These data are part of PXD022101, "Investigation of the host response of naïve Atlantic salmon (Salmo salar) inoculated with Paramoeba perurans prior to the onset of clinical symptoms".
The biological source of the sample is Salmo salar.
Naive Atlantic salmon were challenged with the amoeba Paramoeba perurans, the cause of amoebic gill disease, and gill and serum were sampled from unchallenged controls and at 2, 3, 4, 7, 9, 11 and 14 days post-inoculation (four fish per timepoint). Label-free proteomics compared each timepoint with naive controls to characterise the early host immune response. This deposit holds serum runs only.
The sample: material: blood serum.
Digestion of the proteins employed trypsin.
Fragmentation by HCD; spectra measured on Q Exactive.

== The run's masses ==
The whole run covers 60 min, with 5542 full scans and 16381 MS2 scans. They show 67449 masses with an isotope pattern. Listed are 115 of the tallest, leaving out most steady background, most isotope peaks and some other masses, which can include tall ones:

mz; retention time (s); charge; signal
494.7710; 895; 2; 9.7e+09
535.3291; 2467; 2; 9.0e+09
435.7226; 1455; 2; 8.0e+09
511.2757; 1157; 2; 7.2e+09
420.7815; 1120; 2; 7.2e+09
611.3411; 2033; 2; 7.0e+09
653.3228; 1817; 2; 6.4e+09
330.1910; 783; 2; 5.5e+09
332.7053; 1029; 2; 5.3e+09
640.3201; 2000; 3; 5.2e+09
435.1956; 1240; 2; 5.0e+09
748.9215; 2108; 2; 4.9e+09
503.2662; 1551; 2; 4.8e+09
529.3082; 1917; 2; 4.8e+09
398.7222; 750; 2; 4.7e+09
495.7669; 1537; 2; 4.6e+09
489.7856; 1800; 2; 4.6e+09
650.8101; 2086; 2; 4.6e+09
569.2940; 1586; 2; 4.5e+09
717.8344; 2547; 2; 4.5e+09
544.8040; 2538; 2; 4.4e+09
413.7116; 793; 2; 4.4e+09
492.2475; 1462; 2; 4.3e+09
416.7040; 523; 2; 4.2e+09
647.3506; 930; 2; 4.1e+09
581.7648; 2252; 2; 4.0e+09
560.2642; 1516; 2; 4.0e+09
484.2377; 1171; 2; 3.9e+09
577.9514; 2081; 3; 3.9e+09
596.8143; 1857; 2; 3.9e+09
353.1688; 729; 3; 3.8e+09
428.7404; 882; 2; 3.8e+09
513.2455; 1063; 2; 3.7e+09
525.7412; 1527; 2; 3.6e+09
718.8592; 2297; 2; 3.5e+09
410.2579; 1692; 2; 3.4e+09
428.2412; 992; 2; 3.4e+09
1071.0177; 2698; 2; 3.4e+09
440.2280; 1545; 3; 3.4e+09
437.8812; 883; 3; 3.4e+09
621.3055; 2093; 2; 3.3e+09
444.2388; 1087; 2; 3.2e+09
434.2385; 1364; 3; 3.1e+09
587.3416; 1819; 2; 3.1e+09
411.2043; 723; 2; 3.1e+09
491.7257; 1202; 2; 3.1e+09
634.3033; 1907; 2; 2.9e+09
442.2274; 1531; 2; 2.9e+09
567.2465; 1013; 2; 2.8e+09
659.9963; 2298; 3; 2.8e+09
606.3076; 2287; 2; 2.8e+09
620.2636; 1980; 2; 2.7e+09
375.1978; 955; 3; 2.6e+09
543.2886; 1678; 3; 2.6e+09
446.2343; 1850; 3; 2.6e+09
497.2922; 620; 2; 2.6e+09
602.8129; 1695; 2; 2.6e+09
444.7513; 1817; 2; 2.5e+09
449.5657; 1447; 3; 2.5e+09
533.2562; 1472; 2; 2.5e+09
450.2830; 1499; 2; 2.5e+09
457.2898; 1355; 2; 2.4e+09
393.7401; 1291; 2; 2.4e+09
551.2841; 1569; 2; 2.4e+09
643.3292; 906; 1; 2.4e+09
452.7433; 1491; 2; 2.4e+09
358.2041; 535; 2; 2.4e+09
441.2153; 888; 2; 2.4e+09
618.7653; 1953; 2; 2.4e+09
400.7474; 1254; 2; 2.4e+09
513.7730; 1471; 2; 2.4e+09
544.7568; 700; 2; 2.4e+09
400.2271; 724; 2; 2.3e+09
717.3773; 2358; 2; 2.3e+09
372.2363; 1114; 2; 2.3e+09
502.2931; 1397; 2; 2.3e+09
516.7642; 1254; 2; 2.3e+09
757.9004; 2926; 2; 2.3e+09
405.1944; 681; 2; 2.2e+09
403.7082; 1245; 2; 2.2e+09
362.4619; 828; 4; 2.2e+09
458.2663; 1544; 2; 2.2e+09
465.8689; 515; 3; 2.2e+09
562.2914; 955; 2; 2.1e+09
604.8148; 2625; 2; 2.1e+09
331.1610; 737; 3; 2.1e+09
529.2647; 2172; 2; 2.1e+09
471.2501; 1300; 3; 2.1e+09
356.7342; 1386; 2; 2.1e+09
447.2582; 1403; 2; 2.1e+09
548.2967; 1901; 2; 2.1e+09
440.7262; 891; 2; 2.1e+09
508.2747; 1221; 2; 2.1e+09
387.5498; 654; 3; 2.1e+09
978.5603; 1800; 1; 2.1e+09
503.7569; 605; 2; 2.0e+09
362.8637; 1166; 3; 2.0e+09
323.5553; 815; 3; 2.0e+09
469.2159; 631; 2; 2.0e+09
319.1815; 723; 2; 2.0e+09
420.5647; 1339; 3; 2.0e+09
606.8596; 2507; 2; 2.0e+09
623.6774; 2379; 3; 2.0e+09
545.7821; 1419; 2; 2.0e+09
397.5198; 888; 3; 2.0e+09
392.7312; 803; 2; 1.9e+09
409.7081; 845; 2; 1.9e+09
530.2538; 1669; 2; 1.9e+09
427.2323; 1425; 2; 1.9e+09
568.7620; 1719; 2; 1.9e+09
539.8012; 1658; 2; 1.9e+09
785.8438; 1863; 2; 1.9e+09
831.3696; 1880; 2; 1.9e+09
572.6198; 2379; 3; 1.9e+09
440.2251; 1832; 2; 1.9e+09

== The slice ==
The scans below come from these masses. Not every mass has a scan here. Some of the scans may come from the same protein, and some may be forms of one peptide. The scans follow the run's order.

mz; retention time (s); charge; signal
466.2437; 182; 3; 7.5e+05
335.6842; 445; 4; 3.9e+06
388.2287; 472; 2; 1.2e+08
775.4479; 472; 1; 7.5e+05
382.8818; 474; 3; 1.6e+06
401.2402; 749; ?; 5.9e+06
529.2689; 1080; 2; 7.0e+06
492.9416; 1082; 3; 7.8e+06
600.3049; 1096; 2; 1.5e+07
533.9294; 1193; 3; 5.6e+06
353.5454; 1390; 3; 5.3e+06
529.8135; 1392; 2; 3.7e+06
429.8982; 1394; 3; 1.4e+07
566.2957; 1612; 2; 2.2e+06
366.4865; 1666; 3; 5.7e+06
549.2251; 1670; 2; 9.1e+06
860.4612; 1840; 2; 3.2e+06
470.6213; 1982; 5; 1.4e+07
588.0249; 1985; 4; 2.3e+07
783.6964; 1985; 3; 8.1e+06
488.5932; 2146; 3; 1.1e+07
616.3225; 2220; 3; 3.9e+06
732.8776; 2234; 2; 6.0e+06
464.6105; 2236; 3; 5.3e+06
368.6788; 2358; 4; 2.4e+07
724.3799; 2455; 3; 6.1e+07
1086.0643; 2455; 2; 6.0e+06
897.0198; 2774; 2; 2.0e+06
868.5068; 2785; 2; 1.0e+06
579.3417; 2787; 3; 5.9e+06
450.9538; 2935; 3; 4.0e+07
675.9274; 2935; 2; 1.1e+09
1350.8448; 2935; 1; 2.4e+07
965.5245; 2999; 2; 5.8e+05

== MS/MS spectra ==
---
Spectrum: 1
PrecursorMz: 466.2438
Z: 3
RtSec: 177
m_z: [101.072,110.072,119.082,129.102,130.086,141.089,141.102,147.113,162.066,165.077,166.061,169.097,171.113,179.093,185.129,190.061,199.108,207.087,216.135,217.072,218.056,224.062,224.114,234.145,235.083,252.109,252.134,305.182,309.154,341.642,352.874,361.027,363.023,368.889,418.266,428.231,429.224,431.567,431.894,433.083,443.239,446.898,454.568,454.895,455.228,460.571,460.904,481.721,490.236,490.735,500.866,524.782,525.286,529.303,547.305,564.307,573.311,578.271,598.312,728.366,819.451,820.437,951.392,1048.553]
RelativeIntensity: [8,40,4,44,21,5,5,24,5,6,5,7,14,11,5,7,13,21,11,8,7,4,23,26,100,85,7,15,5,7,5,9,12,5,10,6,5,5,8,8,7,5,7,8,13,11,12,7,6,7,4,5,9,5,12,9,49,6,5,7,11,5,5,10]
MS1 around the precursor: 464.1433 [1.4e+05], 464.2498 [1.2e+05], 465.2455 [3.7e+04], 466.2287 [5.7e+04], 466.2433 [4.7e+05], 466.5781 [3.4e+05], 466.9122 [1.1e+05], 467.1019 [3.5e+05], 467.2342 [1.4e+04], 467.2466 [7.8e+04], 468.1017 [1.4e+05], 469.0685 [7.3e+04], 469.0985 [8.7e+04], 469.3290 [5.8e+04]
Leading candidate: NHPTQSK(+57.02)ELASK, moderate
Protein: Complement C3 (LOC106595495, A0A1S3QRL5), if the peptide is right
Fragment annotation: [(101.072, "immonium Q"), (110.072, "immonium H"), (129.102, "y1-H2O"), (130.086, "y1-NH3"), (147.113, "y1"), (171.113, "internal-PT-CO"), (185.129, "internal-LA"), (199.108, "internal-PT"), (216.135, "y2-H2O"), (224.114, "a2"), (234.145, "y2"), (235.083, "b2-NH3"), (252.109, "b2"), (305.182, "y3"), (418.266, "y4"), (428.231, "y11(3+)"), (460.571, "parent-NH3(3+)"), (460.904, "parent-NH3(3+) iso1"), (481.721, "b8-NH3(2+)"), (490.236, "b8(2+)"), (524.782, "y9(2+)"), (529.303, "y5-H2O"), (547.305, "y5"), (564.307, "y10-H2O(2+)"), (573.311, "y10(2+)"), (578.271, "b5"), (819.451, "y7"), (1048.553, "y9")]

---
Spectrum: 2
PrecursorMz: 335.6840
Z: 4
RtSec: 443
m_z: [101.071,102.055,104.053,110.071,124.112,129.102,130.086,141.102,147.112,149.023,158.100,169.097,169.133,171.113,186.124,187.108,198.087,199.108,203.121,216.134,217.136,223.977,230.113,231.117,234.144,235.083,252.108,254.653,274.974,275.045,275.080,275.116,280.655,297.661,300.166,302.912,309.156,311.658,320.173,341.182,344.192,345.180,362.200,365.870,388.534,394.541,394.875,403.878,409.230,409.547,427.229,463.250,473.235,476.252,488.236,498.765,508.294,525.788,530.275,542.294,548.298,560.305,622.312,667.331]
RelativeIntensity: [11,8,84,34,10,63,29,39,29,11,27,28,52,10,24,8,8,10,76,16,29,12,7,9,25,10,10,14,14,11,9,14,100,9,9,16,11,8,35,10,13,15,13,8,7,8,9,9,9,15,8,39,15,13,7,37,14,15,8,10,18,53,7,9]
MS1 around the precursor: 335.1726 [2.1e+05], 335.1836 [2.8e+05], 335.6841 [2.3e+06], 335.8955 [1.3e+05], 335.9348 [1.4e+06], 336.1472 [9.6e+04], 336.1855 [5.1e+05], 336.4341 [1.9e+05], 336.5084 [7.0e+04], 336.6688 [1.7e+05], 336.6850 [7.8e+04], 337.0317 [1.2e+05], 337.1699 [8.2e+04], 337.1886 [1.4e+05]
Leading candidate: IMVK(+57.02)NHPTQSK, weak; or IMVKNH(+57.02)PTQSK, very weak
The fragments leave the site open.
Protein: Complement C3 (LOC106595495, A0A1S3QRL5), if the peptide is right
Fragment annotation under the best match: [(101.071, "immonium Q"), (104.053, "immonium M"), (110.071, "immonium H"), (129.102, "y1-H2O"), (130.086, "y1-NH3"), (147.112, "y1"), (171.113, "internal-PT-CO"), (199.108, "internal-PT"), (203.121, "internal-MV-CO"), (216.134, "y2-H2O"), (217.136, "a2"), (230.113, "internal-TQ"), (231.117, "internal-MV"), (234.144, "y2"), (252.108, "internal-NH"), (280.655, "y5(2+)"), (300.166, "internal-K(+57.02)N"), (344.192, "y3-H2O"), (345.180, "y3-NH3"), (362.200, "y3"), (365.870, "y9(3+)"), (409.547, "y10(3+)"), (463.250, "y4"), (498.765, "y8(2+)"), (530.275, "internal-MVK(+57.02)N"), (542.294, "y5-H2O"), (548.298, "y9(2+)"), (560.305, "y5")]

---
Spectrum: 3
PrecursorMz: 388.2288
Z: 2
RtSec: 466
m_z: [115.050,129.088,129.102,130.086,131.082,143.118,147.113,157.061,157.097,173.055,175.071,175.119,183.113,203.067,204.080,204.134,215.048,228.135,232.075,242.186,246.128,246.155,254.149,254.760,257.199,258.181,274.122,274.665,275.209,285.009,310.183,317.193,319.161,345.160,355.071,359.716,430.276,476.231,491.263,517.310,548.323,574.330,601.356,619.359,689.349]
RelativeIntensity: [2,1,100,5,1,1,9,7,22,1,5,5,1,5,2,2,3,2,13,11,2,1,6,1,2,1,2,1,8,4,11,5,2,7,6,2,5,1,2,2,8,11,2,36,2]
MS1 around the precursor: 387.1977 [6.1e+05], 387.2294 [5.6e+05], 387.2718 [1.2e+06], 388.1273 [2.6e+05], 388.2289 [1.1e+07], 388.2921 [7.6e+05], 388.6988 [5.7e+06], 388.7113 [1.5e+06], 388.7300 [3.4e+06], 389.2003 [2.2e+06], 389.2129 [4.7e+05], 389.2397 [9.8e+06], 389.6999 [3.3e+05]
Leading candidate: GVAC(+57.02)LKK, strong
Protein: Complement C3 (LOC106595495, A0A1S3QRL5)
Fragment annotation: [(129.102, "a2"), (130.086, "y1-NH3"), (147.113, "y1"), (157.097, "b2"), (204.080, "internal-AC(+57.02)-CO"), (228.135, "b3"), (232.075, "internal-AC(+57.02)"), (242.186, "internal-LK"), (246.128, "internal-C(+57.02)L-CO"), (257.199, "y2-H2O"), (258.181, "y2-NH3"), (274.122, "internal-C(+57.02)L"), (274.665, "y4(2+)"), (275.209, "y2"), (310.183, "y5(2+)"), (345.160, "internal-AC(+57.02)L"), (359.716, "y6(2+)"), (548.323, "y4"), (619.359, "y5")]

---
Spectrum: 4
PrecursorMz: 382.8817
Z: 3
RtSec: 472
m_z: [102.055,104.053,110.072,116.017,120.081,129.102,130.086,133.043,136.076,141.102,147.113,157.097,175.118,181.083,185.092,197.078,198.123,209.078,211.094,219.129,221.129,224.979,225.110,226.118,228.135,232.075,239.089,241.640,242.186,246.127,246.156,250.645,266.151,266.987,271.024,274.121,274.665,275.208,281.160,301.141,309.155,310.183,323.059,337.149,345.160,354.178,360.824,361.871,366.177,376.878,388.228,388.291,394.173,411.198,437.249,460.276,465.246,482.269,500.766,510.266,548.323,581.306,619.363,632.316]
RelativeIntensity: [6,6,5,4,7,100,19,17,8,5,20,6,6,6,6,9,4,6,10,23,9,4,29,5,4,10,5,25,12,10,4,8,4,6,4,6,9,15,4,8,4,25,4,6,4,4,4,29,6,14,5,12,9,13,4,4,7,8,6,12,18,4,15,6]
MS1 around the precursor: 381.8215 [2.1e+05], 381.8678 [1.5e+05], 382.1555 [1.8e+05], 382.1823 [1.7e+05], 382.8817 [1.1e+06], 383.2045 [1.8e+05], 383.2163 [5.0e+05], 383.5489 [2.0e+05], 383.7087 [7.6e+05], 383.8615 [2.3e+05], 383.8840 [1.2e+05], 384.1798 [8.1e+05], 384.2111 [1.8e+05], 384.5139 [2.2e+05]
Relative to scan 3, the neutral mass is about 371.18 Da heavier. The peaks in common include that scan's y1, y2, y4, y4(2+), y5 and y5(2+).
Leading candidate: EGK(+57.02)GVAC(+57.02)LKK, weak; or (+57.02)-EGKGVAC(+57.02)LKK, very weak
The fragments leave the site open.
Protein: Complement C3 (LOC106595495, A0A1S3QRL5), if the peptide is right
Fragment annotation under the best match: [(102.055, "a1"), (129.102, "y1-H2O"), (130.086, "y1-NH3"), (133.043, "immonium C(cam)"), (147.113, "y1"), (228.135, "internal-GVA"), (266.151, "y4-NH3(2+)"), (274.665, "y4(2+)"), (275.208, "y2"), (310.183, "y5(2+)"), (345.160, "internal-AC(+57.02)L"), (354.178, "b3-H2O"), (376.878, "parent-H2O(3+)"), (388.228, "y7(2+)"), (388.291, "y3"), (411.198, "b4-H2O"), (500.766, "b9(2+)"), (510.266, "b5-H2O"), (548.323, "y4"), (581.306, "b6-H2O"), (619.363, "y5")]

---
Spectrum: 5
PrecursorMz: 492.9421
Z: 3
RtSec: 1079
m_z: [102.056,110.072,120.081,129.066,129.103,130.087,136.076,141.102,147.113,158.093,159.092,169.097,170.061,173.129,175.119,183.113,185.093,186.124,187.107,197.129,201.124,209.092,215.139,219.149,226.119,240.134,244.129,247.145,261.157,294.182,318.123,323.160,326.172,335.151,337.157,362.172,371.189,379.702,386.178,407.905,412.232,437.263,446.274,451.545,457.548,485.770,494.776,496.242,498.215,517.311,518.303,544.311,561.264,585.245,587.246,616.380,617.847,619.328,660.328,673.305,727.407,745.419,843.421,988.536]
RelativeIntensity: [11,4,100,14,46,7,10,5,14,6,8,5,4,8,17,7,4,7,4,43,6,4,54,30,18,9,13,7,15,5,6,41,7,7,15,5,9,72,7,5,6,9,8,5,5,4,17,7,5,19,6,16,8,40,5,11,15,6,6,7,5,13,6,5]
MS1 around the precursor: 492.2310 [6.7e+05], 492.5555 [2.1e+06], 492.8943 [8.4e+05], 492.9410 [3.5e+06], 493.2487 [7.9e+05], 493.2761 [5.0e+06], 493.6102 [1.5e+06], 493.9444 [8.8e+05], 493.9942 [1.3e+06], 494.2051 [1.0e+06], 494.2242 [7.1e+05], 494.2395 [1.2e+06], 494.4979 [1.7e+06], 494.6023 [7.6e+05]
Leading candidate: EIFVDKEVAK(+57.02)NK, strong
Protein: Complement C3 (LOC106595495, A0A1S3QRL5)
Fragment annotation: [(102.056, "a1"), (120.081, "immonium F"), (129.103, "y1-H2O"), (130.087, "y1-NH3"), (147.113, "y1"), (215.139, "a2"), (244.129, "y2-NH3"), (261.157, "y2"), (362.172, "internal-FVD"), (412.232, "y10(3+)"), (437.263, "y7(2+)"), (446.274, "y3"), (485.770, "y8-H2O(2+)"), (494.776, "y8(2+)"), (517.311, "y4"), (544.311, "y9(2+)"), (616.380, "y5"), (617.847, "y10(2+)"), (727.407, "y6-H2O"), (745.419, "y6"), (843.421, "b7-H2O"), (988.536, "y8")]

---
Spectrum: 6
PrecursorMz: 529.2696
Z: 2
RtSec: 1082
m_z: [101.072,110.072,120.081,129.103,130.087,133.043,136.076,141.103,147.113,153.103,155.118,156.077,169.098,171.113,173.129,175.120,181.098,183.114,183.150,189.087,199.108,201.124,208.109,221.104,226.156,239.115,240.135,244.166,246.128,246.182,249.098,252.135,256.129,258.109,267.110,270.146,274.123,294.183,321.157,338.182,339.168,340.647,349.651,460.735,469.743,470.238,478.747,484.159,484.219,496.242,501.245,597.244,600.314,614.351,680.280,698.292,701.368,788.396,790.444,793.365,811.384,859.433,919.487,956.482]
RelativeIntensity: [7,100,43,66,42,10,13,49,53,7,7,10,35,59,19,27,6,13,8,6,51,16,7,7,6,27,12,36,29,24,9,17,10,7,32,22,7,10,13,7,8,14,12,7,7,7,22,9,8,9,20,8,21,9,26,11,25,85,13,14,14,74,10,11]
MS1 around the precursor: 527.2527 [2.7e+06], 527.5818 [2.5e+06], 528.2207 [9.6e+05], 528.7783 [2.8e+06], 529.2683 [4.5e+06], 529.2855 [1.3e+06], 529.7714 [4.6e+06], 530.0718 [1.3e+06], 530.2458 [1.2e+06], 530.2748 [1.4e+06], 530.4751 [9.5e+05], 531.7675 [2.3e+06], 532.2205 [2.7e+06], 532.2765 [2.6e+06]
Leading candidate: TPASTVYYR, very strong
Protein: Complement C3 (LOC106595495, A0A1S3QRL5)
Fragment annotation: [(136.076, "immonium Y"), (171.113, "a2"), (175.120, "y1"), (181.098, "b2-H2O"), (199.108, "b2"), (252.135, "b3-H2O"), (256.129, "internal-PAS"), (270.146, "b3"), (321.157, "y2-NH3"), (338.182, "y2"), (339.168, "b4-H2O"), (469.743, "y8-H2O(2+)"), (470.238, "y8-NH3(2+)"), (478.747, "y8(2+)"), (484.219, "y3-NH3"), (501.245, "y3"), (600.314, "y4"), (701.368, "y5"), (788.396, "y6"), (859.433, "y7"), (956.482, "y8")]

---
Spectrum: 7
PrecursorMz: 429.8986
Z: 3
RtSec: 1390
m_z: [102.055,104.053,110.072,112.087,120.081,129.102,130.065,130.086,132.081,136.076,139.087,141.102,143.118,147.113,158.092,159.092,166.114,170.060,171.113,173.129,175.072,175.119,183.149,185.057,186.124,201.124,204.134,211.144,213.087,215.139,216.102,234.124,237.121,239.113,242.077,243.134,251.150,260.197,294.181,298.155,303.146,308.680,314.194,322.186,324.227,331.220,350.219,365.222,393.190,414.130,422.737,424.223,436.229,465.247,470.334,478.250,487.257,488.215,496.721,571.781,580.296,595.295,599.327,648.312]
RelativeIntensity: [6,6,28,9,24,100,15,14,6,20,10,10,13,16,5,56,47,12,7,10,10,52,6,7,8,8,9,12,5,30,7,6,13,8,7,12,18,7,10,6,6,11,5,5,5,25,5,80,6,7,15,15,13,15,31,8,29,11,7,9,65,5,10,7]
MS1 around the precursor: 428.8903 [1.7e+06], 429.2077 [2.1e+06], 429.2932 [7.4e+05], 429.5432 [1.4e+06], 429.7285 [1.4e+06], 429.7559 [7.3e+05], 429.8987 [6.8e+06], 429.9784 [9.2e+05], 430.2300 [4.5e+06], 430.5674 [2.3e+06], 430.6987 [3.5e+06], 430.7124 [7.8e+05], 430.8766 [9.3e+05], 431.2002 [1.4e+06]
Leading candidate: KWEDIGLDRR, very strong
Protein: a variant or close relative of Complement C3 (LOC106595495, A0A1S3QRL5)
Fragment annotation: [(102.055, "immonium E"), (112.087, "immonium R-NH3"), (143.118, "internal-IG-CO"), (158.092, "b2(2+)"), (159.092, "immonium W"), (166.114, "y2(2+)"), (171.113, "internal-IG"), (175.119, "y1"), (298.155, "b2-NH3"), (308.680, "y5(2+)"), (314.194, "y2-NH3"), (331.220, "y2"), (365.222, "y6(2+)"), (422.737, "y7(2+)"), (424.223, "parent-NH3(3+)"), (478.250, "y8-H2O(2+)"), (487.257, "y8(2+)"), (571.781, "y9-NH3(2+)"), (580.296, "y9(2+)"), (599.327, "y5-NH3")]

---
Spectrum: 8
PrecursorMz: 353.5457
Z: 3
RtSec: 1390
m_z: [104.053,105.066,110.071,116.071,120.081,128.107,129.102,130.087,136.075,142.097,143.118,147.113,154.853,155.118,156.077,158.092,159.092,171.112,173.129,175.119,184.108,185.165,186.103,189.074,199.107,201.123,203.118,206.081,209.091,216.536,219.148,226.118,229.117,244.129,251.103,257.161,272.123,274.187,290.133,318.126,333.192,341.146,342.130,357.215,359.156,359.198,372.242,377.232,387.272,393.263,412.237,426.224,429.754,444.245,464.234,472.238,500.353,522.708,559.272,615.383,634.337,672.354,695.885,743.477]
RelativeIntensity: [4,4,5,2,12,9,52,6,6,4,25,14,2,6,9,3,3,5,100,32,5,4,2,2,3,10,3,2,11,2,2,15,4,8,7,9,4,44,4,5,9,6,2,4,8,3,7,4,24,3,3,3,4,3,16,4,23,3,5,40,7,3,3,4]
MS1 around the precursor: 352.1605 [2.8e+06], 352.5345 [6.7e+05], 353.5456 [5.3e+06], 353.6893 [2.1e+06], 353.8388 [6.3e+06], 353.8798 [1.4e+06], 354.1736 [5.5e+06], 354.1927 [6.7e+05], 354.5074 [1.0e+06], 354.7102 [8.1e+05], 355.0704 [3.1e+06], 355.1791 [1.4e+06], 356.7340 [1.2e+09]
Leading candidate: SIDKDLIVR, very strong
Protein: a variant or close relative of Complement C3 (LOC106595495, A0A1S3QRL5)
Fragment annotation: [(158.092, "y1-NH3"), (173.129, "a2"), (175.119, "y1"), (201.123, "b2"), (229.117, "internal-ID"), (244.129, "internal-DK"), (257.161, "y2-NH3"), (274.187, "y2"), (357.215, "internal-IDK"), (359.156, "internal-DKD"), (372.242, "y6(2+)"), (387.272, "y3"), (429.754, "y7(2+)"), (444.245, "b4"), (472.238, "internal-IDKD"), (500.353, "y4"), (559.272, "b5"), (615.383, "y5"), (672.354, "b6"), (743.477, "y6")]

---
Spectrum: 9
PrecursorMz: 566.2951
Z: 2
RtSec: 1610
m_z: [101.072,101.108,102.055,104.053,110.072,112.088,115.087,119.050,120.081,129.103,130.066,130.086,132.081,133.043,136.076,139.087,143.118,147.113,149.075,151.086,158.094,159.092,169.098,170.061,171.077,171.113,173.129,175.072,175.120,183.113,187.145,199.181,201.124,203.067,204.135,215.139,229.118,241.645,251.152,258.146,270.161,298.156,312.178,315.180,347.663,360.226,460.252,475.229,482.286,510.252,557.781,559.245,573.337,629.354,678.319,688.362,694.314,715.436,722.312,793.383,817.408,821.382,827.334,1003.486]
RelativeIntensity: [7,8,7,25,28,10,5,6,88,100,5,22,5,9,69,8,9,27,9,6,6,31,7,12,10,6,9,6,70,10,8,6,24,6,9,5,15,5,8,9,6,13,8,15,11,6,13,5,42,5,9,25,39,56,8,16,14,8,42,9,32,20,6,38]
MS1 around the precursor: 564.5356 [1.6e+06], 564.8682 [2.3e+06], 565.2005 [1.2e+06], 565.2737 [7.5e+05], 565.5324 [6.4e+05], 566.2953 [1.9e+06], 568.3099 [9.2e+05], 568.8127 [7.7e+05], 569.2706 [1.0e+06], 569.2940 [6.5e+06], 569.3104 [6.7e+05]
Leading candidate: KWEDIGLDR, very strong
Protein: a variant or close relative of Complement C3 (LOC106595495, A0A1S3QRL5)
Fragment annotation: [(101.108, "a1"), (102.055, "immonium E"), (112.088, "immonium R-NH3"), (158.094, "y1-NH3"), (159.092, "immonium W"), (175.120, "y1"), (298.156, "b2-NH3"), (315.180, "b2"), (460.252, "y4"), (557.781, "parent-NH3(2+)"), (559.245, "b4"), (573.337, "y5"), (688.362, "y6"), (817.408, "y7"), (1003.486, "y8")]

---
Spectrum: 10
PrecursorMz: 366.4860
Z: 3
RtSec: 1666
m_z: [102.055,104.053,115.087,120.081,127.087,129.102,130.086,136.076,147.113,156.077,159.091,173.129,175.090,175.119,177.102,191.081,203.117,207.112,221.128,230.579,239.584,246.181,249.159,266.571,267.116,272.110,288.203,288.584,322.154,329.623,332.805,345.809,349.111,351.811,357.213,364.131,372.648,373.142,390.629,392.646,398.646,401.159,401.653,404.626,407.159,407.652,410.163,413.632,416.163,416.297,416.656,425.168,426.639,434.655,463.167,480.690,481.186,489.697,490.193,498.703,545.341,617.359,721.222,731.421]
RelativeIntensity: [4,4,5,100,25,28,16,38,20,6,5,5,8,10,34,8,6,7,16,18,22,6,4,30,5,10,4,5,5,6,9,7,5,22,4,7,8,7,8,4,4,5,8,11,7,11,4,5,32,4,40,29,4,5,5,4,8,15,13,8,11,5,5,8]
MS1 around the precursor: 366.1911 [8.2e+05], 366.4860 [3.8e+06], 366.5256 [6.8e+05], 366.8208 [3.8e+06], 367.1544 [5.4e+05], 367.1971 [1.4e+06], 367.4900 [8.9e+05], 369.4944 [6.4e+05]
Leading candidate: TFSSDFEVK plus a calcium ion in place of two protons (+37.947 Da), site not determined, strong
Protein: Complement C3 (LOC106595495, A0A1S3QRL5)
Fragment annotation: [(120.081, "immonium F"), (129.102, "y1-H2O"), (130.086, "y1-NH3"), (147.113, "y1"), (221.128, "a2"), (246.181, "y2"), (272.110, "y4-NH3(2+)"), (329.623, "y5-NH3(2+)"), (332.805, "y8(3+)"), (372.648, "y6-H2O(2+)"), (373.142, "y6-NH3(2+)"), (416.163, "y7-H2O(2+)"), (416.656, "y7-NH3(2+)"), (425.168, "y7(2+)"), (489.697, "y8-H2O(2+)"), (490.193, "y8-NH3(2+)"), (498.703, "y8(2+)")]

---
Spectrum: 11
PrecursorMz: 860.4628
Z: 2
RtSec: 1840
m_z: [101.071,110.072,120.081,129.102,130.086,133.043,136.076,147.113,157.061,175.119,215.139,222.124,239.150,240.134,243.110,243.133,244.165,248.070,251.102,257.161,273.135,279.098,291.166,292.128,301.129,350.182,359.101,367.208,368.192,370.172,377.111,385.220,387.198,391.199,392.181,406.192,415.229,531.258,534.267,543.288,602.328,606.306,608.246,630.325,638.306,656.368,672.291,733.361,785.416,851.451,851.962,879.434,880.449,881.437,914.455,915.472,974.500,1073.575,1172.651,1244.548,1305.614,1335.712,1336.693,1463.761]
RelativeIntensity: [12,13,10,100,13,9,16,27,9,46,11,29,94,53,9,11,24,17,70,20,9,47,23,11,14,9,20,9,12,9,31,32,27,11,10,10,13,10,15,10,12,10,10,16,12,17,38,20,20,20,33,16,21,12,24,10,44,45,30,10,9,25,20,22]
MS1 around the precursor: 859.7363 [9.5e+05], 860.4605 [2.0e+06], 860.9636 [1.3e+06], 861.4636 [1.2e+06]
Leading candidate: QKQYVVLQAQFPDR, very strong
Protein: Complement C3 (LOC106595495, A0A1S3QRL5)
Fragment annotation: [(101.071, "a1"), (120.081, "immonium F"), (136.076, "immonium Y"), (175.119, "y1"), (239.150, "b2-H2O"), (240.134, "b2-NH3"), (257.161, "b2"), (292.128, "internal-QY"), (367.208, "b3-H2O"), (368.192, "b3-NH3"), (370.172, "y3-NH3"), (385.220, "b3"), (387.198, "y3"), (391.199, "internal-QYV"), (531.258, "b4-NH3"), (534.267, "y4"), (630.325, "b5-NH3"), (733.361, "y6"), (851.451, "parent-H2O(2+)"), (974.500, "y8"), (1073.575, "y9"), (1172.651, "y10"), (1335.712, "y11"), (1463.761, "y12")]

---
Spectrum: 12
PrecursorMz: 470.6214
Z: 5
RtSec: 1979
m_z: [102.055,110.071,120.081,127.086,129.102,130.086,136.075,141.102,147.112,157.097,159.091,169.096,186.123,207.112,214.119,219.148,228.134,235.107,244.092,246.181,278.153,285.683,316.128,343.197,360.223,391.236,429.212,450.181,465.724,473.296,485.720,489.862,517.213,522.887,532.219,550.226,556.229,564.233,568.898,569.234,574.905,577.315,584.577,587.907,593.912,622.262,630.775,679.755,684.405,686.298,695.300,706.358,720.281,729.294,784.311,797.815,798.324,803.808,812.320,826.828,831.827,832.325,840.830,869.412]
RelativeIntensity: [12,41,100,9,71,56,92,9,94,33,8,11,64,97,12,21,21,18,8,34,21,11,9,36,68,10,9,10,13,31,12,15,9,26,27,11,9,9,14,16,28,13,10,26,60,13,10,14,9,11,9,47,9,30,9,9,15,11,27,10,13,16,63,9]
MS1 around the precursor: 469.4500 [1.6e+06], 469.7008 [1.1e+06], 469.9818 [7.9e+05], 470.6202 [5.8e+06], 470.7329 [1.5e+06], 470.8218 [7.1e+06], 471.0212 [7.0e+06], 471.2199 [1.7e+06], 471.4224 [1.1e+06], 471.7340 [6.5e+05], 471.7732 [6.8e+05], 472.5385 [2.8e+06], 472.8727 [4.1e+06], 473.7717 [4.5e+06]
Leading candidate: VGSNENIFVESQDHAGGPLNVK and a calcium ion in place of two protons (+37.947 Da), position not fixed by the fragments, weak
Protein: Complement C3 (LOC106595495, A0A1S3QRL5), if the peptide is right
Fragment annotation: [(102.055, "immonium E"), (110.071, "immonium H"), (120.081, "immonium F"), (129.102, "a2"), (130.086, "y1-NH3"), (147.112, "y1"), (157.097, "b2"), (246.181, "y2"), (285.683, "y5(2+)"), (343.197, "y3-NH3"), (360.223, "y3"), (684.405, "y7"), (686.298, "y13-H2O(2+)"), (695.300, "y13(2+)")]

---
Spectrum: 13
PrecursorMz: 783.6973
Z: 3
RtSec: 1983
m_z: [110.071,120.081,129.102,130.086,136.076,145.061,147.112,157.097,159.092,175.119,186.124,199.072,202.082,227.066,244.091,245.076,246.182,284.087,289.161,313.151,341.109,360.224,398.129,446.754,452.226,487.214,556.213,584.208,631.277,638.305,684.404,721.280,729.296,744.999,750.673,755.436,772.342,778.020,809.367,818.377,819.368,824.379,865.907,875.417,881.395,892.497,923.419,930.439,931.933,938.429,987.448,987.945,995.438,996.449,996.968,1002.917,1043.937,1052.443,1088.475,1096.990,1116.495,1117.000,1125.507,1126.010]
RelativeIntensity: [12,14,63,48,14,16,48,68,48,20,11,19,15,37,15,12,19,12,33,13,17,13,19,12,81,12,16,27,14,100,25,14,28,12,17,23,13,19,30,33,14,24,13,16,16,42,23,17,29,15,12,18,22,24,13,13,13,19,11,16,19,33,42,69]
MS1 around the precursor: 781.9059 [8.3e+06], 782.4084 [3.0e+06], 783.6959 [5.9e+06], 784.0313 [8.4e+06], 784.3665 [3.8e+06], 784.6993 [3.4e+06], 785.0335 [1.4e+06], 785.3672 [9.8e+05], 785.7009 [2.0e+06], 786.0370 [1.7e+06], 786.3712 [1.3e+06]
Leading candidate: VGSNENIFVESQDHAGGPLNVK + a calcium ion in place of two protons (+37.947 Da) (site open), strong
Protein: Complement C3 (LOC106595495, A0A1S3QRL5)
Fragment annotation: [(110.071, "immonium H"), (120.081, "immonium F"), (129.102, "a2"), (130.086, "y1-NH3"), (145.061, "internal-GS"), (147.112, "y1"), (157.097, "b2"), (202.082, "internal-SN"), (244.091, "internal-NE"), (246.182, "y2"), (360.224, "y3"), (446.754, "y9(2+)"), (487.214, "b5"), (684.404, "y7"), (750.673, "y21(3+)"), (755.436, "y8"), (778.020, "parent-NH3(3+)"), (809.367, "y15-H2O(2+)"), (818.377, "y15(2+)"), (865.907, "y16-H2O(2+)"), (892.497, "y9"), (923.419, "y17-NH3(2+)"), (931.933, "y17(2+)"), (987.448, "y18-H2O(2+)"), (987.945, "y18-NH3(2+)"), (995.438, "b19(2+)"), (996.449, "y18(2+)"), (1043.937, "b20-NH3(2+)"), (1052.443, "b20(2+)"), (1088.475, "y20-NH3(2+)"), (1096.990, "y20(2+)"), (1116.495, "y21-H2O(2+)"), (1117.000, "y21-NH3(2+)"), (1125.507, "y21(2+)"), (1126.010, "y21(2+) iso1")]

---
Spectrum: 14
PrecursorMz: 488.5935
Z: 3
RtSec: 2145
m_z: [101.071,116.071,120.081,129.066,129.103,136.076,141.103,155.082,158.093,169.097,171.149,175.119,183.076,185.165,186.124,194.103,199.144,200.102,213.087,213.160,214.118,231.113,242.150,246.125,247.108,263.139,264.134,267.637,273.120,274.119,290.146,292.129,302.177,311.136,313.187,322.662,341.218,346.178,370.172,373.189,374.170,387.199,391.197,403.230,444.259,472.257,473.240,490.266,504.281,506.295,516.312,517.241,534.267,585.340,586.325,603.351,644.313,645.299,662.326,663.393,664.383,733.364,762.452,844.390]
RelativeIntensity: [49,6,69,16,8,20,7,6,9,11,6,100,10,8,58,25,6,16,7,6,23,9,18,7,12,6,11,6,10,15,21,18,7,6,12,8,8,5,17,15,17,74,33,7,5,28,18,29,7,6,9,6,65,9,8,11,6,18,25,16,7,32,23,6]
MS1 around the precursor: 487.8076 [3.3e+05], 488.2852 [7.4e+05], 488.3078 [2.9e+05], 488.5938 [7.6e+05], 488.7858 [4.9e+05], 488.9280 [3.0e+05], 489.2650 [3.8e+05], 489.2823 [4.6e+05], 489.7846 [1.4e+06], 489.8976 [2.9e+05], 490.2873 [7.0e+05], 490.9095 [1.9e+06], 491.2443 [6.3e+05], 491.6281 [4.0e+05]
Compared with scan 11, this peptide measures about 256.15 Da lighter. Shared peaks include scan 11's y1, y3, y4 and y6.
Leading candidate: QYVVLQAQFPDR, very strong
Protein: Complement C3 (LOC106595495, A0A1S3QRL5)
Fragment annotation: [(101.071, "a1"), (120.081, "immonium F"), (136.076, "immonium Y"), (158.093, "y1-NH3"), (171.149, "internal-VV-CO"), (175.119, "y1"), (185.165, "internal-VL-CO"), (194.103, "y3(2+)"), (199.144, "internal-VV"), (200.102, "internal-QA"), (213.087, "internal-PD"), (213.160, "internal-VL"), (242.150, "internal-LQ"), (263.139, "internal-YV"), (264.134, "a2"), (267.637, "y4(2+)"), (273.120, "y2-NH3"), (274.119, "b2-H2O"), (290.146, "y2"), (292.129, "b2"), (313.187, "internal-LQA"), (322.662, "y5-H2O(2+)"), (341.218, "internal-VLQ"), (370.172, "y3-NH3"), (373.189, "b3-H2O"), (374.170, "b3-NH3"), (387.199, "y3"), (391.197, "b3"), (472.257, "b4-H2O"), (473.240, "b4-NH3"), (490.266, "b4"), (517.241, "y4-NH3"), (534.267, "y4"), (585.340, "b5-H2O"), (586.325, "b5-NH3"), (603.351, "b5"), (644.313, "y5-H2O"), (645.299, "y5-NH3"), (662.326, "y5"), (733.364, "y6"), (844.390, "y7-NH3")]

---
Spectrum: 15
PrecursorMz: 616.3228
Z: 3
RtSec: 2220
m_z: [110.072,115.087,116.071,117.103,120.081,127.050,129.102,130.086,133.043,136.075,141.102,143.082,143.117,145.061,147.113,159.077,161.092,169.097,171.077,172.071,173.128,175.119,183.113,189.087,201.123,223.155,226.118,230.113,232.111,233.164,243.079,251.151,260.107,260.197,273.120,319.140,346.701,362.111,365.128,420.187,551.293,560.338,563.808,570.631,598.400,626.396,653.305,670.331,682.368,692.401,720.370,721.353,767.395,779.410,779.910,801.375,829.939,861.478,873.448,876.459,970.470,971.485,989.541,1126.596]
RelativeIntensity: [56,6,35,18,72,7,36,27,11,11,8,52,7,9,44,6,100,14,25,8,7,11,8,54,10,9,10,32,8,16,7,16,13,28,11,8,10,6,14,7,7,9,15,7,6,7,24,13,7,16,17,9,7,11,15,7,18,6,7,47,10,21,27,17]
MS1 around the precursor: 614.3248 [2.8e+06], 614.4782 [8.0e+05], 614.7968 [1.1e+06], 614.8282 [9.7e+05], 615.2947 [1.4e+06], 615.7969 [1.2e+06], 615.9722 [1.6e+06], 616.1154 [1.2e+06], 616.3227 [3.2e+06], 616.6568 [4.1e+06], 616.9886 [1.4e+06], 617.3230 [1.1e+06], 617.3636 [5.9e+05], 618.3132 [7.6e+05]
Leading candidate: TSTGNFLHIGVC(+57.02)SNVLK, very strong
Protein: a variant or close relative of Complement C3 (LOC106595495, A0A1S3QRL5)
Fragment annotation: [(110.072, "immonium H"), (120.081, "immonium F"), (129.102, "y1-H2O"), (130.086, "y1-NH3"), (133.043, "immonium C(cam)"), (147.113, "y1"), (159.077, "internal-TG"), (161.092, "a2"), (171.077, "b2-H2O"), (172.071, "internal-GN"), (189.087, "b2"), (223.155, "internal-LH-CO"), (232.111, "internal-VC(+57.02)-CO"), (251.151, "internal-LH"), (260.107, "internal-VC(+57.02)"), (260.197, "y2"), (273.120, "internal-TGN"), (319.140, "internal-GNF"), (362.111, "internal-C(+57.02)SN"), (420.187, "internal-TGNF"), (560.338, "y5"), (563.808, "y10(2+)"), (720.370, "y6"), (721.353, "b7"), (779.410, "y14(2+)"), (779.910, "y14(2+) iso1"), (829.939, "y15(2+)"), (873.448, "y16(2+)"), (876.459, "y8"), (971.485, "b9"), (989.541, "y9"), (1126.596, "y10")]

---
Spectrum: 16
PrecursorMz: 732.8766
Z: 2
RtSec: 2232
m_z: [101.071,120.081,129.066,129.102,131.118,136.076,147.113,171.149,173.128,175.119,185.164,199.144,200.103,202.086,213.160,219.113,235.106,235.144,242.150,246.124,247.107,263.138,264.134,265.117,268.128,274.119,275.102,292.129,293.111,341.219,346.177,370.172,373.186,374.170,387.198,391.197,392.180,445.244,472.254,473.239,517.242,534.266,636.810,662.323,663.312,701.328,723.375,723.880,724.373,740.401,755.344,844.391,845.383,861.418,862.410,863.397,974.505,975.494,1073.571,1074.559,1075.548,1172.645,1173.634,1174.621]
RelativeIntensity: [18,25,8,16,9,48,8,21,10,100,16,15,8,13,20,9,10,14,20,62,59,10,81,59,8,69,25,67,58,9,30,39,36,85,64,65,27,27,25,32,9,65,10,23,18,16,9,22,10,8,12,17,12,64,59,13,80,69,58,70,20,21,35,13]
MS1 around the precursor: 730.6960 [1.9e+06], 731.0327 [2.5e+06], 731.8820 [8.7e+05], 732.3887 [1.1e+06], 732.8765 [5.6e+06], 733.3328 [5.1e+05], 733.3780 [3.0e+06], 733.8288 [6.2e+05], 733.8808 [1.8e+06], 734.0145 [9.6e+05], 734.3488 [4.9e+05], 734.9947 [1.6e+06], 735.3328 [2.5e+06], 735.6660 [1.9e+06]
Compared with scan 14, this peptide measures about 0.98 Da heavier. Recurring here: scan 14's b2, b3, y1, y3 and y4. Shifted by that mass: that scan's y5 to 663.312.
Leading candidate: QYVVLQAQ(+0.98)FPDR, moderate; or QYVVLQ(+0.98)AQFPDR, very weak
The fragments leave the site open.
Protein: Complement C3 (LOC106595495, A0A1S3QRL5)
Fragment annotation under the best match: [(101.071, "a1"), (120.081, "immonium F"), (136.076, "immonium Y"), (171.149, "internal-VV-CO"), (175.119, "y1"), (185.164, "internal-VL-CO"), (199.144, "internal-VV"), (200.103, "internal-QA"), (213.160, "internal-VL"), (235.144, "internal-YV-CO"), (242.150, "internal-LQ"), (263.138, "internal-YV"), (264.134, "a2"), (274.119, "b2-H2O"), (275.102, "b2-NH3"), (292.129, "b2"), (341.219, "internal-VLQ"), (370.172, "y3-NH3"), (373.186, "b3-H2O"), (374.170, "b3-NH3"), (387.198, "y3"), (391.197, "b3"), (472.254, "b4-H2O"), (473.239, "b4-NH3"), (517.242, "y4-NH3"), (534.266, "y4"), (663.312, "y5"), (723.880, "parent-H2O(2+)"), (844.391, "y7-H2O"), (845.383, "y7-NH3"), (862.410, "y7"), (975.494, "y8"), (1074.559, "y9"), (1173.634, "y10")]

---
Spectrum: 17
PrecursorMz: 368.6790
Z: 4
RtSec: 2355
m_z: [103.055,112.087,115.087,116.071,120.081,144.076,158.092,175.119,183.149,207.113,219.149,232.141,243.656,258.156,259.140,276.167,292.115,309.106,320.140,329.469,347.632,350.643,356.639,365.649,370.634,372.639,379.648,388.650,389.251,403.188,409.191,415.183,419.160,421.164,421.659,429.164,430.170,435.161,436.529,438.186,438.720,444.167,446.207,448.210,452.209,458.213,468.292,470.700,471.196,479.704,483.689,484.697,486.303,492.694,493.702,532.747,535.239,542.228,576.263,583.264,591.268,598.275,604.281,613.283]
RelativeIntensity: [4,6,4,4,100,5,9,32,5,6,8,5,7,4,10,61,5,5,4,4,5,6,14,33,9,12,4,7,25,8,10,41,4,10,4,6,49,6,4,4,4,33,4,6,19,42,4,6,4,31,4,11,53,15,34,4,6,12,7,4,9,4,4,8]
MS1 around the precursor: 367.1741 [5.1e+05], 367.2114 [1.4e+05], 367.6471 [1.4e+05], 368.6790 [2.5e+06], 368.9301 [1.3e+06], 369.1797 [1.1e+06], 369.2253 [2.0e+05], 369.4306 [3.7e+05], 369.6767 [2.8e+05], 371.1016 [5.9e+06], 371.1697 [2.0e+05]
Leading candidate: VFSMSPGLEPLTR with a calcium ion in place of two protons (+37.947 Da) (unlocalised), weak
Protein: Complement C3 (LOC106595495, A0A1S3QRL5), if the peptide is right
Fragment annotation: [(112.087, "immonium R-NH3"), (120.081, "immonium F"), (158.092, "y1-NH3"), (175.119, "y1"), (219.149, "a2"), (243.656, "y4(2+)"), (258.156, "y2-H2O"), (259.140, "y2-NH3"), (276.167, "y2"), (389.251, "y3"), (468.292, "y4-H2O"), (486.303, "y4"), (604.281, "y11-H2O(2+)"), (613.283, "y11(2+)")]

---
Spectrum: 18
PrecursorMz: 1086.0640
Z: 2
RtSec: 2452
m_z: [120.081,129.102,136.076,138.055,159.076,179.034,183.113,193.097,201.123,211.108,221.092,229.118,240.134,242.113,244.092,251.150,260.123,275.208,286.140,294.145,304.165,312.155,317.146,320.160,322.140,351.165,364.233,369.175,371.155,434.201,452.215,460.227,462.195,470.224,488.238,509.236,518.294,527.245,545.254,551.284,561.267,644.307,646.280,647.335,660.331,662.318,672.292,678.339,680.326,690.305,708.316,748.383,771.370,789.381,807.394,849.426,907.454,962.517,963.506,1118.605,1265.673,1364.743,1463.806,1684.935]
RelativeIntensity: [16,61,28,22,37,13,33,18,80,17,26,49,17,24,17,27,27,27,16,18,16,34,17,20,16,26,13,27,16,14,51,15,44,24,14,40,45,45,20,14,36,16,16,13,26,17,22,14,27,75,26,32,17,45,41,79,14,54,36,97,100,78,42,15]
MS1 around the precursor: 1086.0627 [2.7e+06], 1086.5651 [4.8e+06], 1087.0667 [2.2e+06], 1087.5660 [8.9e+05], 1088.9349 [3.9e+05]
Leading candidate: EVTGTGYVVFGVITTENEKK, very strong
Protein: a variant or close relative of Complement C3 (LOC106595495, A0A1S3QRL5)
Fragment annotation: [(120.081, "immonium F"), (129.102, "y1-H2O"), (136.076, "immonium Y"), (159.076, "internal-TG"), (193.097, "internal-GY-CO"), (201.123, "a2"), (211.108, "b2-H2O"), (221.092, "internal-GY"), (229.118, "b2"), (242.113, "internal-TGT-H2O"), (244.092, "internal-EN"), (260.123, "internal-TGT"), (275.208, "y2"), (304.165, "internal-VFG"), (312.155, "b3-H2O"), (317.146, "internal-TGTG"), (320.160, "internal-GYV"), (322.140, "internal-TGY"), (369.175, "b4-H2O"), (470.224, "b5-H2O"), (488.238, "b5"), (518.294, "y4"), (527.245, "b6-H2O"), (545.254, "b6"), (647.335, "y5"), (680.326, "a7"), (690.305, "b7-H2O"), (708.316, "b7"), (748.383, "y6"), (789.381, "b8-H2O"), (807.394, "b8"), (849.426, "y7"), (962.517, "y8"), (1118.605, "y10"), (1265.673, "y11"), (1364.743, "y12"), (1463.806, "y13")]

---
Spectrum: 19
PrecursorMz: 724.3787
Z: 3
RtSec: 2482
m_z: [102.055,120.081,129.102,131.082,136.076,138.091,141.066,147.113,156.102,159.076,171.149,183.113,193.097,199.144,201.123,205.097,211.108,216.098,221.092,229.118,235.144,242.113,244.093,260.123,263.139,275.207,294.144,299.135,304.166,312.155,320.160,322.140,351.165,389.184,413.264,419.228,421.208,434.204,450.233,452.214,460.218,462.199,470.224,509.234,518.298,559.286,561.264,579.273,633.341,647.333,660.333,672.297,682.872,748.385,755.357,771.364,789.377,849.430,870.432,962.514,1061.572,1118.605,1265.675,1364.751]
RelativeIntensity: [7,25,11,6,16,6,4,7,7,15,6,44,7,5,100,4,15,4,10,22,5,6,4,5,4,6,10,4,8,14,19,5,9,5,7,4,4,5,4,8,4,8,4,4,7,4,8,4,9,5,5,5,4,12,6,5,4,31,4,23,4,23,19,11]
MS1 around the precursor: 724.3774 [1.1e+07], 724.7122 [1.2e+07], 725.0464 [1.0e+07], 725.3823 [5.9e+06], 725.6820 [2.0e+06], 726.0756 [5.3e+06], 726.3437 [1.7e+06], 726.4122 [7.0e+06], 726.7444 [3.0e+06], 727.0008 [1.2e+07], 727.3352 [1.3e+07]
The same neutral mass as scan 18, in a different charge state. Recurring here: scan 18's y4, y5, y6, y7, y8, y10, y11 and y12.
Leading candidate: EVTGTGYVVFGVITTENEKK, very strong
Protein: a variant or close relative of Complement C3 (LOC106595495, A0A1S3QRL5)
Fragment annotation: [(102.055, "a1"), (120.081, "immonium F"), (129.102, "y1-H2O"), (131.082, "internal-TG-CO"), (136.076, "immonium Y"), (141.066, "internal-TG-H2O"), (147.113, "y1"), (159.076, "internal-TG"), (171.149, "internal-VV-CO"), (193.097, "internal-GY-CO"), (199.144, "internal-VV"), (201.123, "a2"), (205.097, "internal-FG"), (211.108, "b2-H2O"), (216.098, "internal-GTG"), (221.092, "internal-GY"), (229.118, "b2"), (235.144, "internal-YV-CO"), (242.113, "internal-TGT-H2O"), (244.093, "internal-EN"), (260.123, "internal-TGT"), (263.139, "internal-YV"), (275.207, "y2"), (304.166, "internal-VFG"), (312.155, "b3-H2O"), (320.160, "internal-GYV"), (322.140, "internal-TGY"), (419.228, "internal-GYVV"), (421.208, "internal-TGYV"), (470.224, "b5-H2O"), (518.298, "y4"), (633.341, "y11(2+)"), (647.333, "y5"), (682.872, "y12(2+)"), (748.385, "y6"), (789.377, "b8-H2O"), (849.430, "y7"), (962.514, "y8"), (1118.605, "y10"), (1265.675, "y11"), (1364.751, "y12")]

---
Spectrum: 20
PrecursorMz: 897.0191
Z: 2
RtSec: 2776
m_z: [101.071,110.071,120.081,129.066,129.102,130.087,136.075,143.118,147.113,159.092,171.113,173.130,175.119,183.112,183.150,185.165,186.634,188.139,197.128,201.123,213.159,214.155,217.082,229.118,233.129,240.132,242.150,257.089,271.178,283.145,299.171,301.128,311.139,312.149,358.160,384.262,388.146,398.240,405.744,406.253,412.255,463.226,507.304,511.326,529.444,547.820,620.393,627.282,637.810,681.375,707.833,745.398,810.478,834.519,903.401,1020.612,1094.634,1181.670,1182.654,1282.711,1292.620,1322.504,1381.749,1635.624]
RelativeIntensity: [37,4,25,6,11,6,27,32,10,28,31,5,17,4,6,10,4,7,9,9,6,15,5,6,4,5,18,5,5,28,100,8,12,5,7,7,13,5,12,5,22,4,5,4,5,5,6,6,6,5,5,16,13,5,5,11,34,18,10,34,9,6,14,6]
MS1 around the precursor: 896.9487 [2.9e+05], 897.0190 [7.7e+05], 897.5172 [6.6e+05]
Leading candidate: GIQIVTSPYTILFK(+57.02)R, moderate
Protein: Complement C3 (LOC106595495, A0A1S3QRL5), if the peptide is right
Fragment annotation: [(101.071, "immonium Q"), (120.081, "immonium F"), (136.075, "immonium Y"), (143.118, "a2"), (171.113, "b2"), (173.130, "internal-VT-CO"), (175.119, "y1"), (183.112, "internal-VT-H2O"), (185.165, "internal-IV-CO"), (201.123, "internal-VT"), (213.159, "internal-IV"), (214.155, "internal-IQ-CO"), (242.150, "internal-IQ"), (271.178, "a3"), (299.171, "b3"), (384.262, "a4"), (412.255, "b4"), (507.304, "y3"), (511.326, "b5"), (547.820, "y8(2+)"), (620.393, "y4"), (834.519, "y6"), (1094.634, "y8"), (1181.670, "y9"), (1282.711, "y10")]

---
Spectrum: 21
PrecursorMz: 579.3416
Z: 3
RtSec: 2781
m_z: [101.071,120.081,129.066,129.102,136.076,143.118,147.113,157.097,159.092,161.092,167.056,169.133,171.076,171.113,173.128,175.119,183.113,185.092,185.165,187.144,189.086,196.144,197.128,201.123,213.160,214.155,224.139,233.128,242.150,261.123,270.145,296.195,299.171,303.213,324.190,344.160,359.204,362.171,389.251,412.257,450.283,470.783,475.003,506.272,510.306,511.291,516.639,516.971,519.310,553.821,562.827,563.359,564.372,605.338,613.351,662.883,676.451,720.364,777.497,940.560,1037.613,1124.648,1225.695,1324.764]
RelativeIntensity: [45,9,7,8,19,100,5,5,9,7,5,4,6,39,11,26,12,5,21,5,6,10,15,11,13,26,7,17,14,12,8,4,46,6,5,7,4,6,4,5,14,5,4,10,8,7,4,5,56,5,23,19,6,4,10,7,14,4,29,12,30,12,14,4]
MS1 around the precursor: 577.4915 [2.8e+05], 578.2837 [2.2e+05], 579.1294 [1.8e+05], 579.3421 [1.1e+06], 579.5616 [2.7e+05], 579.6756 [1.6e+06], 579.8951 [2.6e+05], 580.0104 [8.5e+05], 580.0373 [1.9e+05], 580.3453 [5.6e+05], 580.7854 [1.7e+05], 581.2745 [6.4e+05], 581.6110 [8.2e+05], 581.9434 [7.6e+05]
Leading candidate: GIQIVTSPYTILFKR, very strong
Protein: Complement C3 (LOC106595495, A0A1S3QRL5)
Fragment annotation: [(101.071, "immonium Q"), (120.081, "immonium F"), (136.076, "immonium Y"), (143.118, "a2"), (157.097, "internal-SP-CO"), (161.092, "internal-TS-CO"), (171.076, "internal-TS-H2O"), (171.113, "b2"), (173.128, "internal-VT-CO"), (175.119, "y1"), (183.113, "internal-VT-H2O"), (185.092, "internal-SP"), (185.165, "internal-IV-CO"), (189.086, "internal-TS"), (201.123, "internal-VT"), (213.160, "internal-IV"), (214.155, "internal-IQ-CO"), (233.128, "internal-PY-CO"), (242.150, "internal-IQ"), (261.123, "internal-PY"), (299.171, "b3"), (303.213, "y2"), (344.160, "internal-PYT-H2O"), (362.171, "internal-PYT"), (389.251, "y6(2+)"), (412.257, "b4"), (450.283, "y3"), (470.783, "y7(2+)"), (510.306, "y8-H2O(2+)"), (519.310, "y8(2+)"), (553.821, "y9-H2O(2+)"), (562.827, "y9(2+)"), (613.351, "y10(2+)"), (662.883, "y11(2+)"), (676.451, "y5"), (777.497, "y6"), (940.560, "y7"), (1037.613, "y8"), (1124.648, "y9"), (1225.695, "y10"), (1324.764, "y11")]

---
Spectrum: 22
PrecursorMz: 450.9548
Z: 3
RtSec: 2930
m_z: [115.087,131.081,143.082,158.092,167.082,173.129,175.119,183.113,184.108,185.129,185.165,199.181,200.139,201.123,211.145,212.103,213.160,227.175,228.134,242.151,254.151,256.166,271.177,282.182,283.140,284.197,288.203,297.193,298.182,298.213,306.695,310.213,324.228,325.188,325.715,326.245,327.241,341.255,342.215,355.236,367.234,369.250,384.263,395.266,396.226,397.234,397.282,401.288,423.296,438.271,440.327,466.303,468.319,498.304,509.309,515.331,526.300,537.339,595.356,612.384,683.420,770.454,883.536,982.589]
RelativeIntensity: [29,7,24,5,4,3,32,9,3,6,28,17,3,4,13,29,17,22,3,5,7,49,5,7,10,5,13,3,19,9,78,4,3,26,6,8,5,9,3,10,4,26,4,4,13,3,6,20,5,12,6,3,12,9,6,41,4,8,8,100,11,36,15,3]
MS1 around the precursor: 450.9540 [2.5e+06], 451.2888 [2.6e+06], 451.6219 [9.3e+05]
Leading candidate: AALLVLSAPNLLR, very strong
Protein: Complement C3 (LOC106595495, A0A1S3QRL5)
Fragment annotation: [(115.087, "a2"), (143.082, "b2"), (158.092, "y1-NH3"), (173.129, "internal-LS-CO"), (175.119, "y1"), (183.113, "internal-LS-H2O"), (184.108, "internal-PN-CO"), (185.129, "internal-AL"), (185.165, "internal-LV-CO"), (199.181, "internal-LL-CO"), (200.139, "internal-NL-CO"), (201.123, "internal-LS"), (212.103, "internal-PN"), (213.160, "internal-LV"), (227.175, "internal-LL"), (228.134, "internal-NL"), (256.166, "b3"), (271.177, "y2-NH3"), (283.140, "internal-APN"), (288.203, "y2"), (298.182, "y5-NH3(2+)"), (298.213, "internal-ALL"), (306.695, "y5(2+)"), (325.188, "internal-PNL"), (326.245, "internal-LLV"), (341.255, "a4"), (342.215, "y6(2+)"), (369.250, "b4"), (384.263, "y3-NH3"), (396.226, "internal-APNL"), (397.282, "internal-ALLV"), (401.288, "y3"), (438.271, "internal-PNLL"), (440.327, "a5"), (468.319, "b5"), (498.304, "y4-NH3"), (515.331, "y4"), (595.356, "y5-NH3"), (612.384, "y5"), (683.420, "y6"), (770.454, "y7"), (883.536, "y8")]

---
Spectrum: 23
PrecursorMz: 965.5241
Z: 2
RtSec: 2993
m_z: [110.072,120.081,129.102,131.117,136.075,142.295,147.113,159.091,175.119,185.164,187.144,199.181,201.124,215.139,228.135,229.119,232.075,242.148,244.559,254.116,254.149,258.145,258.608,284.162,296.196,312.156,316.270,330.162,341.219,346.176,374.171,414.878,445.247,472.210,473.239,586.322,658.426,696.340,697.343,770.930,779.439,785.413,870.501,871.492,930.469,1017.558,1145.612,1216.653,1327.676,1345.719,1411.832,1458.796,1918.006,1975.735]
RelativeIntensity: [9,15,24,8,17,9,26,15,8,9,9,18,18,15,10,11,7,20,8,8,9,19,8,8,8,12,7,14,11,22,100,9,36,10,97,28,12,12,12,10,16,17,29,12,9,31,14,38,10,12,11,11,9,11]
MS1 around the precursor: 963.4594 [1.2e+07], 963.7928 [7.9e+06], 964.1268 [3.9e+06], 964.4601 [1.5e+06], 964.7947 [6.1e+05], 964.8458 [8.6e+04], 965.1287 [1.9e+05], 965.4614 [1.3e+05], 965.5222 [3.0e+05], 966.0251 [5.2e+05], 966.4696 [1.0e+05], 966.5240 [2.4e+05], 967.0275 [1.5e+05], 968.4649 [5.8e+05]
Leading candidate: (-17.03)-QYVVLQAQFPDRLLEK, very strong
Protein: Complement C3 (LOC106595495, A0A1S3QRL5)
Fragment annotation: [(120.081, "immonium F"), (129.102, "y1-H2O"), (136.075, "immonium Y"), (147.113, "y1"), (242.148, "internal-LQ"), (258.145, "y2-H2O"), (341.219, "internal-VLQ"), (346.176, "a3"), (374.171, "b3"), (445.247, "a4"), (473.239, "b4"), (586.322, "b5"), (658.426, "y5"), (697.343, "b6-NH3"), (785.413, "b7"), (870.501, "y7"), (1017.558, "y8"), (1145.612, "y9"), (1216.653, "y10"), (1327.676, "y11-NH3")]

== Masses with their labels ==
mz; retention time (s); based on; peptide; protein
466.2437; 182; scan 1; NHPTQSK(+57.02)ELASK (uncertain); Complement C3 (A0A1S3QRL5), if the peptide is right
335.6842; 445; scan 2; IMVK(+57.02)NHPTQSK (only a guess); Complement C3 (A0A1S3QRL5), if the peptide is right
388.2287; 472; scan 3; GVAC(+57.02)LKK; Complement C3 (A0A1S3QRL5)
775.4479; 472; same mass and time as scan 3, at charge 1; GVAC(+57.02)LKK; Complement C3 (A0A1S3QRL5)
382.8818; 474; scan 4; EGK(+57.02)GVAC(+57.02)LKK (uncertain); Complement C3 (A0A1S3QRL5), if the peptide is right
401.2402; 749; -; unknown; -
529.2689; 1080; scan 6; TPASTVYYR; Complement C3 (A0A1S3QRL5)
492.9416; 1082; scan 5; EIFVDKEVAK(+57.02)NK; Complement C3 (A0A1S3QRL5)
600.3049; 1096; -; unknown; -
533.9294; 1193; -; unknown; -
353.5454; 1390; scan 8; SIDKDLIVR; a variant or close relative of Complement C3 (A0A1S3QRL5)
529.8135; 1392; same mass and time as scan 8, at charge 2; SIDKDLIVR; a variant or close relative of Complement C3 (A0A1S3QRL5)
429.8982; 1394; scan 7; KWEDIGLDRR; a variant or close relative of Complement C3 (A0A1S3QRL5)
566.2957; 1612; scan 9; KWEDIGLDR; a variant or close relative of Complement C3 (A0A1S3QRL5)
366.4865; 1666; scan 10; TFSSDFEVK + a calcium ion in place of two protons (+37.947 Da) (site open); Complement C3 (A0A1S3QRL5)
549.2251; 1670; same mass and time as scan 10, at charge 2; TFSSDFEVK and a calcium ion in place of two protons (+37.947 Da), position not fixed by the fragments; Complement C3 (A0A1S3QRL5)
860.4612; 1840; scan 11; QKQYVVLQAQFPDR; Complement C3 (A0A1S3QRL5)
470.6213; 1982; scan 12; VGSNENIFVESQDHAGGPLNVK, carrying a calcium ion in place of two protons (+37.947 Da) at an undetermined site (only a guess); Complement C3 (A0A1S3QRL5), if the peptide is right
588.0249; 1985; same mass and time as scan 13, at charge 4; VGSNENIFVESQDHAGGPLNVK with a calcium ion in place of two protons (+37.947 Da); the site is not settled; Complement C3 (A0A1S3QRL5)
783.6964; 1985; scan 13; VGSNENIFVESQDHAGGPLNVK + a calcium ion in place of two protons (+37.947 Da) (site open); Complement C3 (A0A1S3QRL5)
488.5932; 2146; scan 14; QYVVLQAQFPDR; Complement C3 (A0A1S3QRL5)
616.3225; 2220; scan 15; TSTGNFLHIGVC(+57.02)SNVLK; a variant or close relative of Complement C3 (A0A1S3QRL5)
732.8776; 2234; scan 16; QYVVLQAQ(+0.98)FPDR (site uncertain); Complement C3 (A0A1S3QRL5)
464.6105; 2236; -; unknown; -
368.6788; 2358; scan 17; VFSMSPGLEPLTR + a calcium ion in place of two protons (+37.947 Da) (site open) (only a guess); Complement C3 (A0A1S3QRL5), if the peptide is right
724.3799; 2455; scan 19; EVTGTGYVVFGVITTENEKK; a variant or close relative of Complement C3 (A0A1S3QRL5)
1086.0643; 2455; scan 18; EVTGTGYVVFGVITTENEKK; a variant or close relative of Complement C3 (A0A1S3QRL5)
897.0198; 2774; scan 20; GIQIVTSPYTILFK(+57.02)R (uncertain); Complement C3 (A0A1S3QRL5), if the peptide is right
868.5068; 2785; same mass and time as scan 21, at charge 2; GIQIVTSPYTILFKR; Complement C3 (A0A1S3QRL5)
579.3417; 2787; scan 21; GIQIVTSPYTILFKR; Complement C3 (A0A1S3QRL5)
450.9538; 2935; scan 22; AALLVLSAPNLLR; Complement C3 (A0A1S3QRL5)
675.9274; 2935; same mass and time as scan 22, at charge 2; AALLVLSAPNLLR; Complement C3 (A0A1S3QRL5)
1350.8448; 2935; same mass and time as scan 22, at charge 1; AALLVLSAPNLLR; Complement C3 (A0A1S3QRL5)
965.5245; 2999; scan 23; (-17.03)-QYVVLQAQFPDRLLEK; Complement C3 (A0A1S3QRL5)

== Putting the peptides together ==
- Scans 3, 5, 6, 7, 8, 9, 10, 11, 13, 14, 15, 16, 18, 19, 21, 22 and 23: 15 peptides of Complement C3 (LOC106595495, A0A1S3QRL5) or of its close relatives. Scans 1, 2, 4, 12, 17 and 20 may belong here too.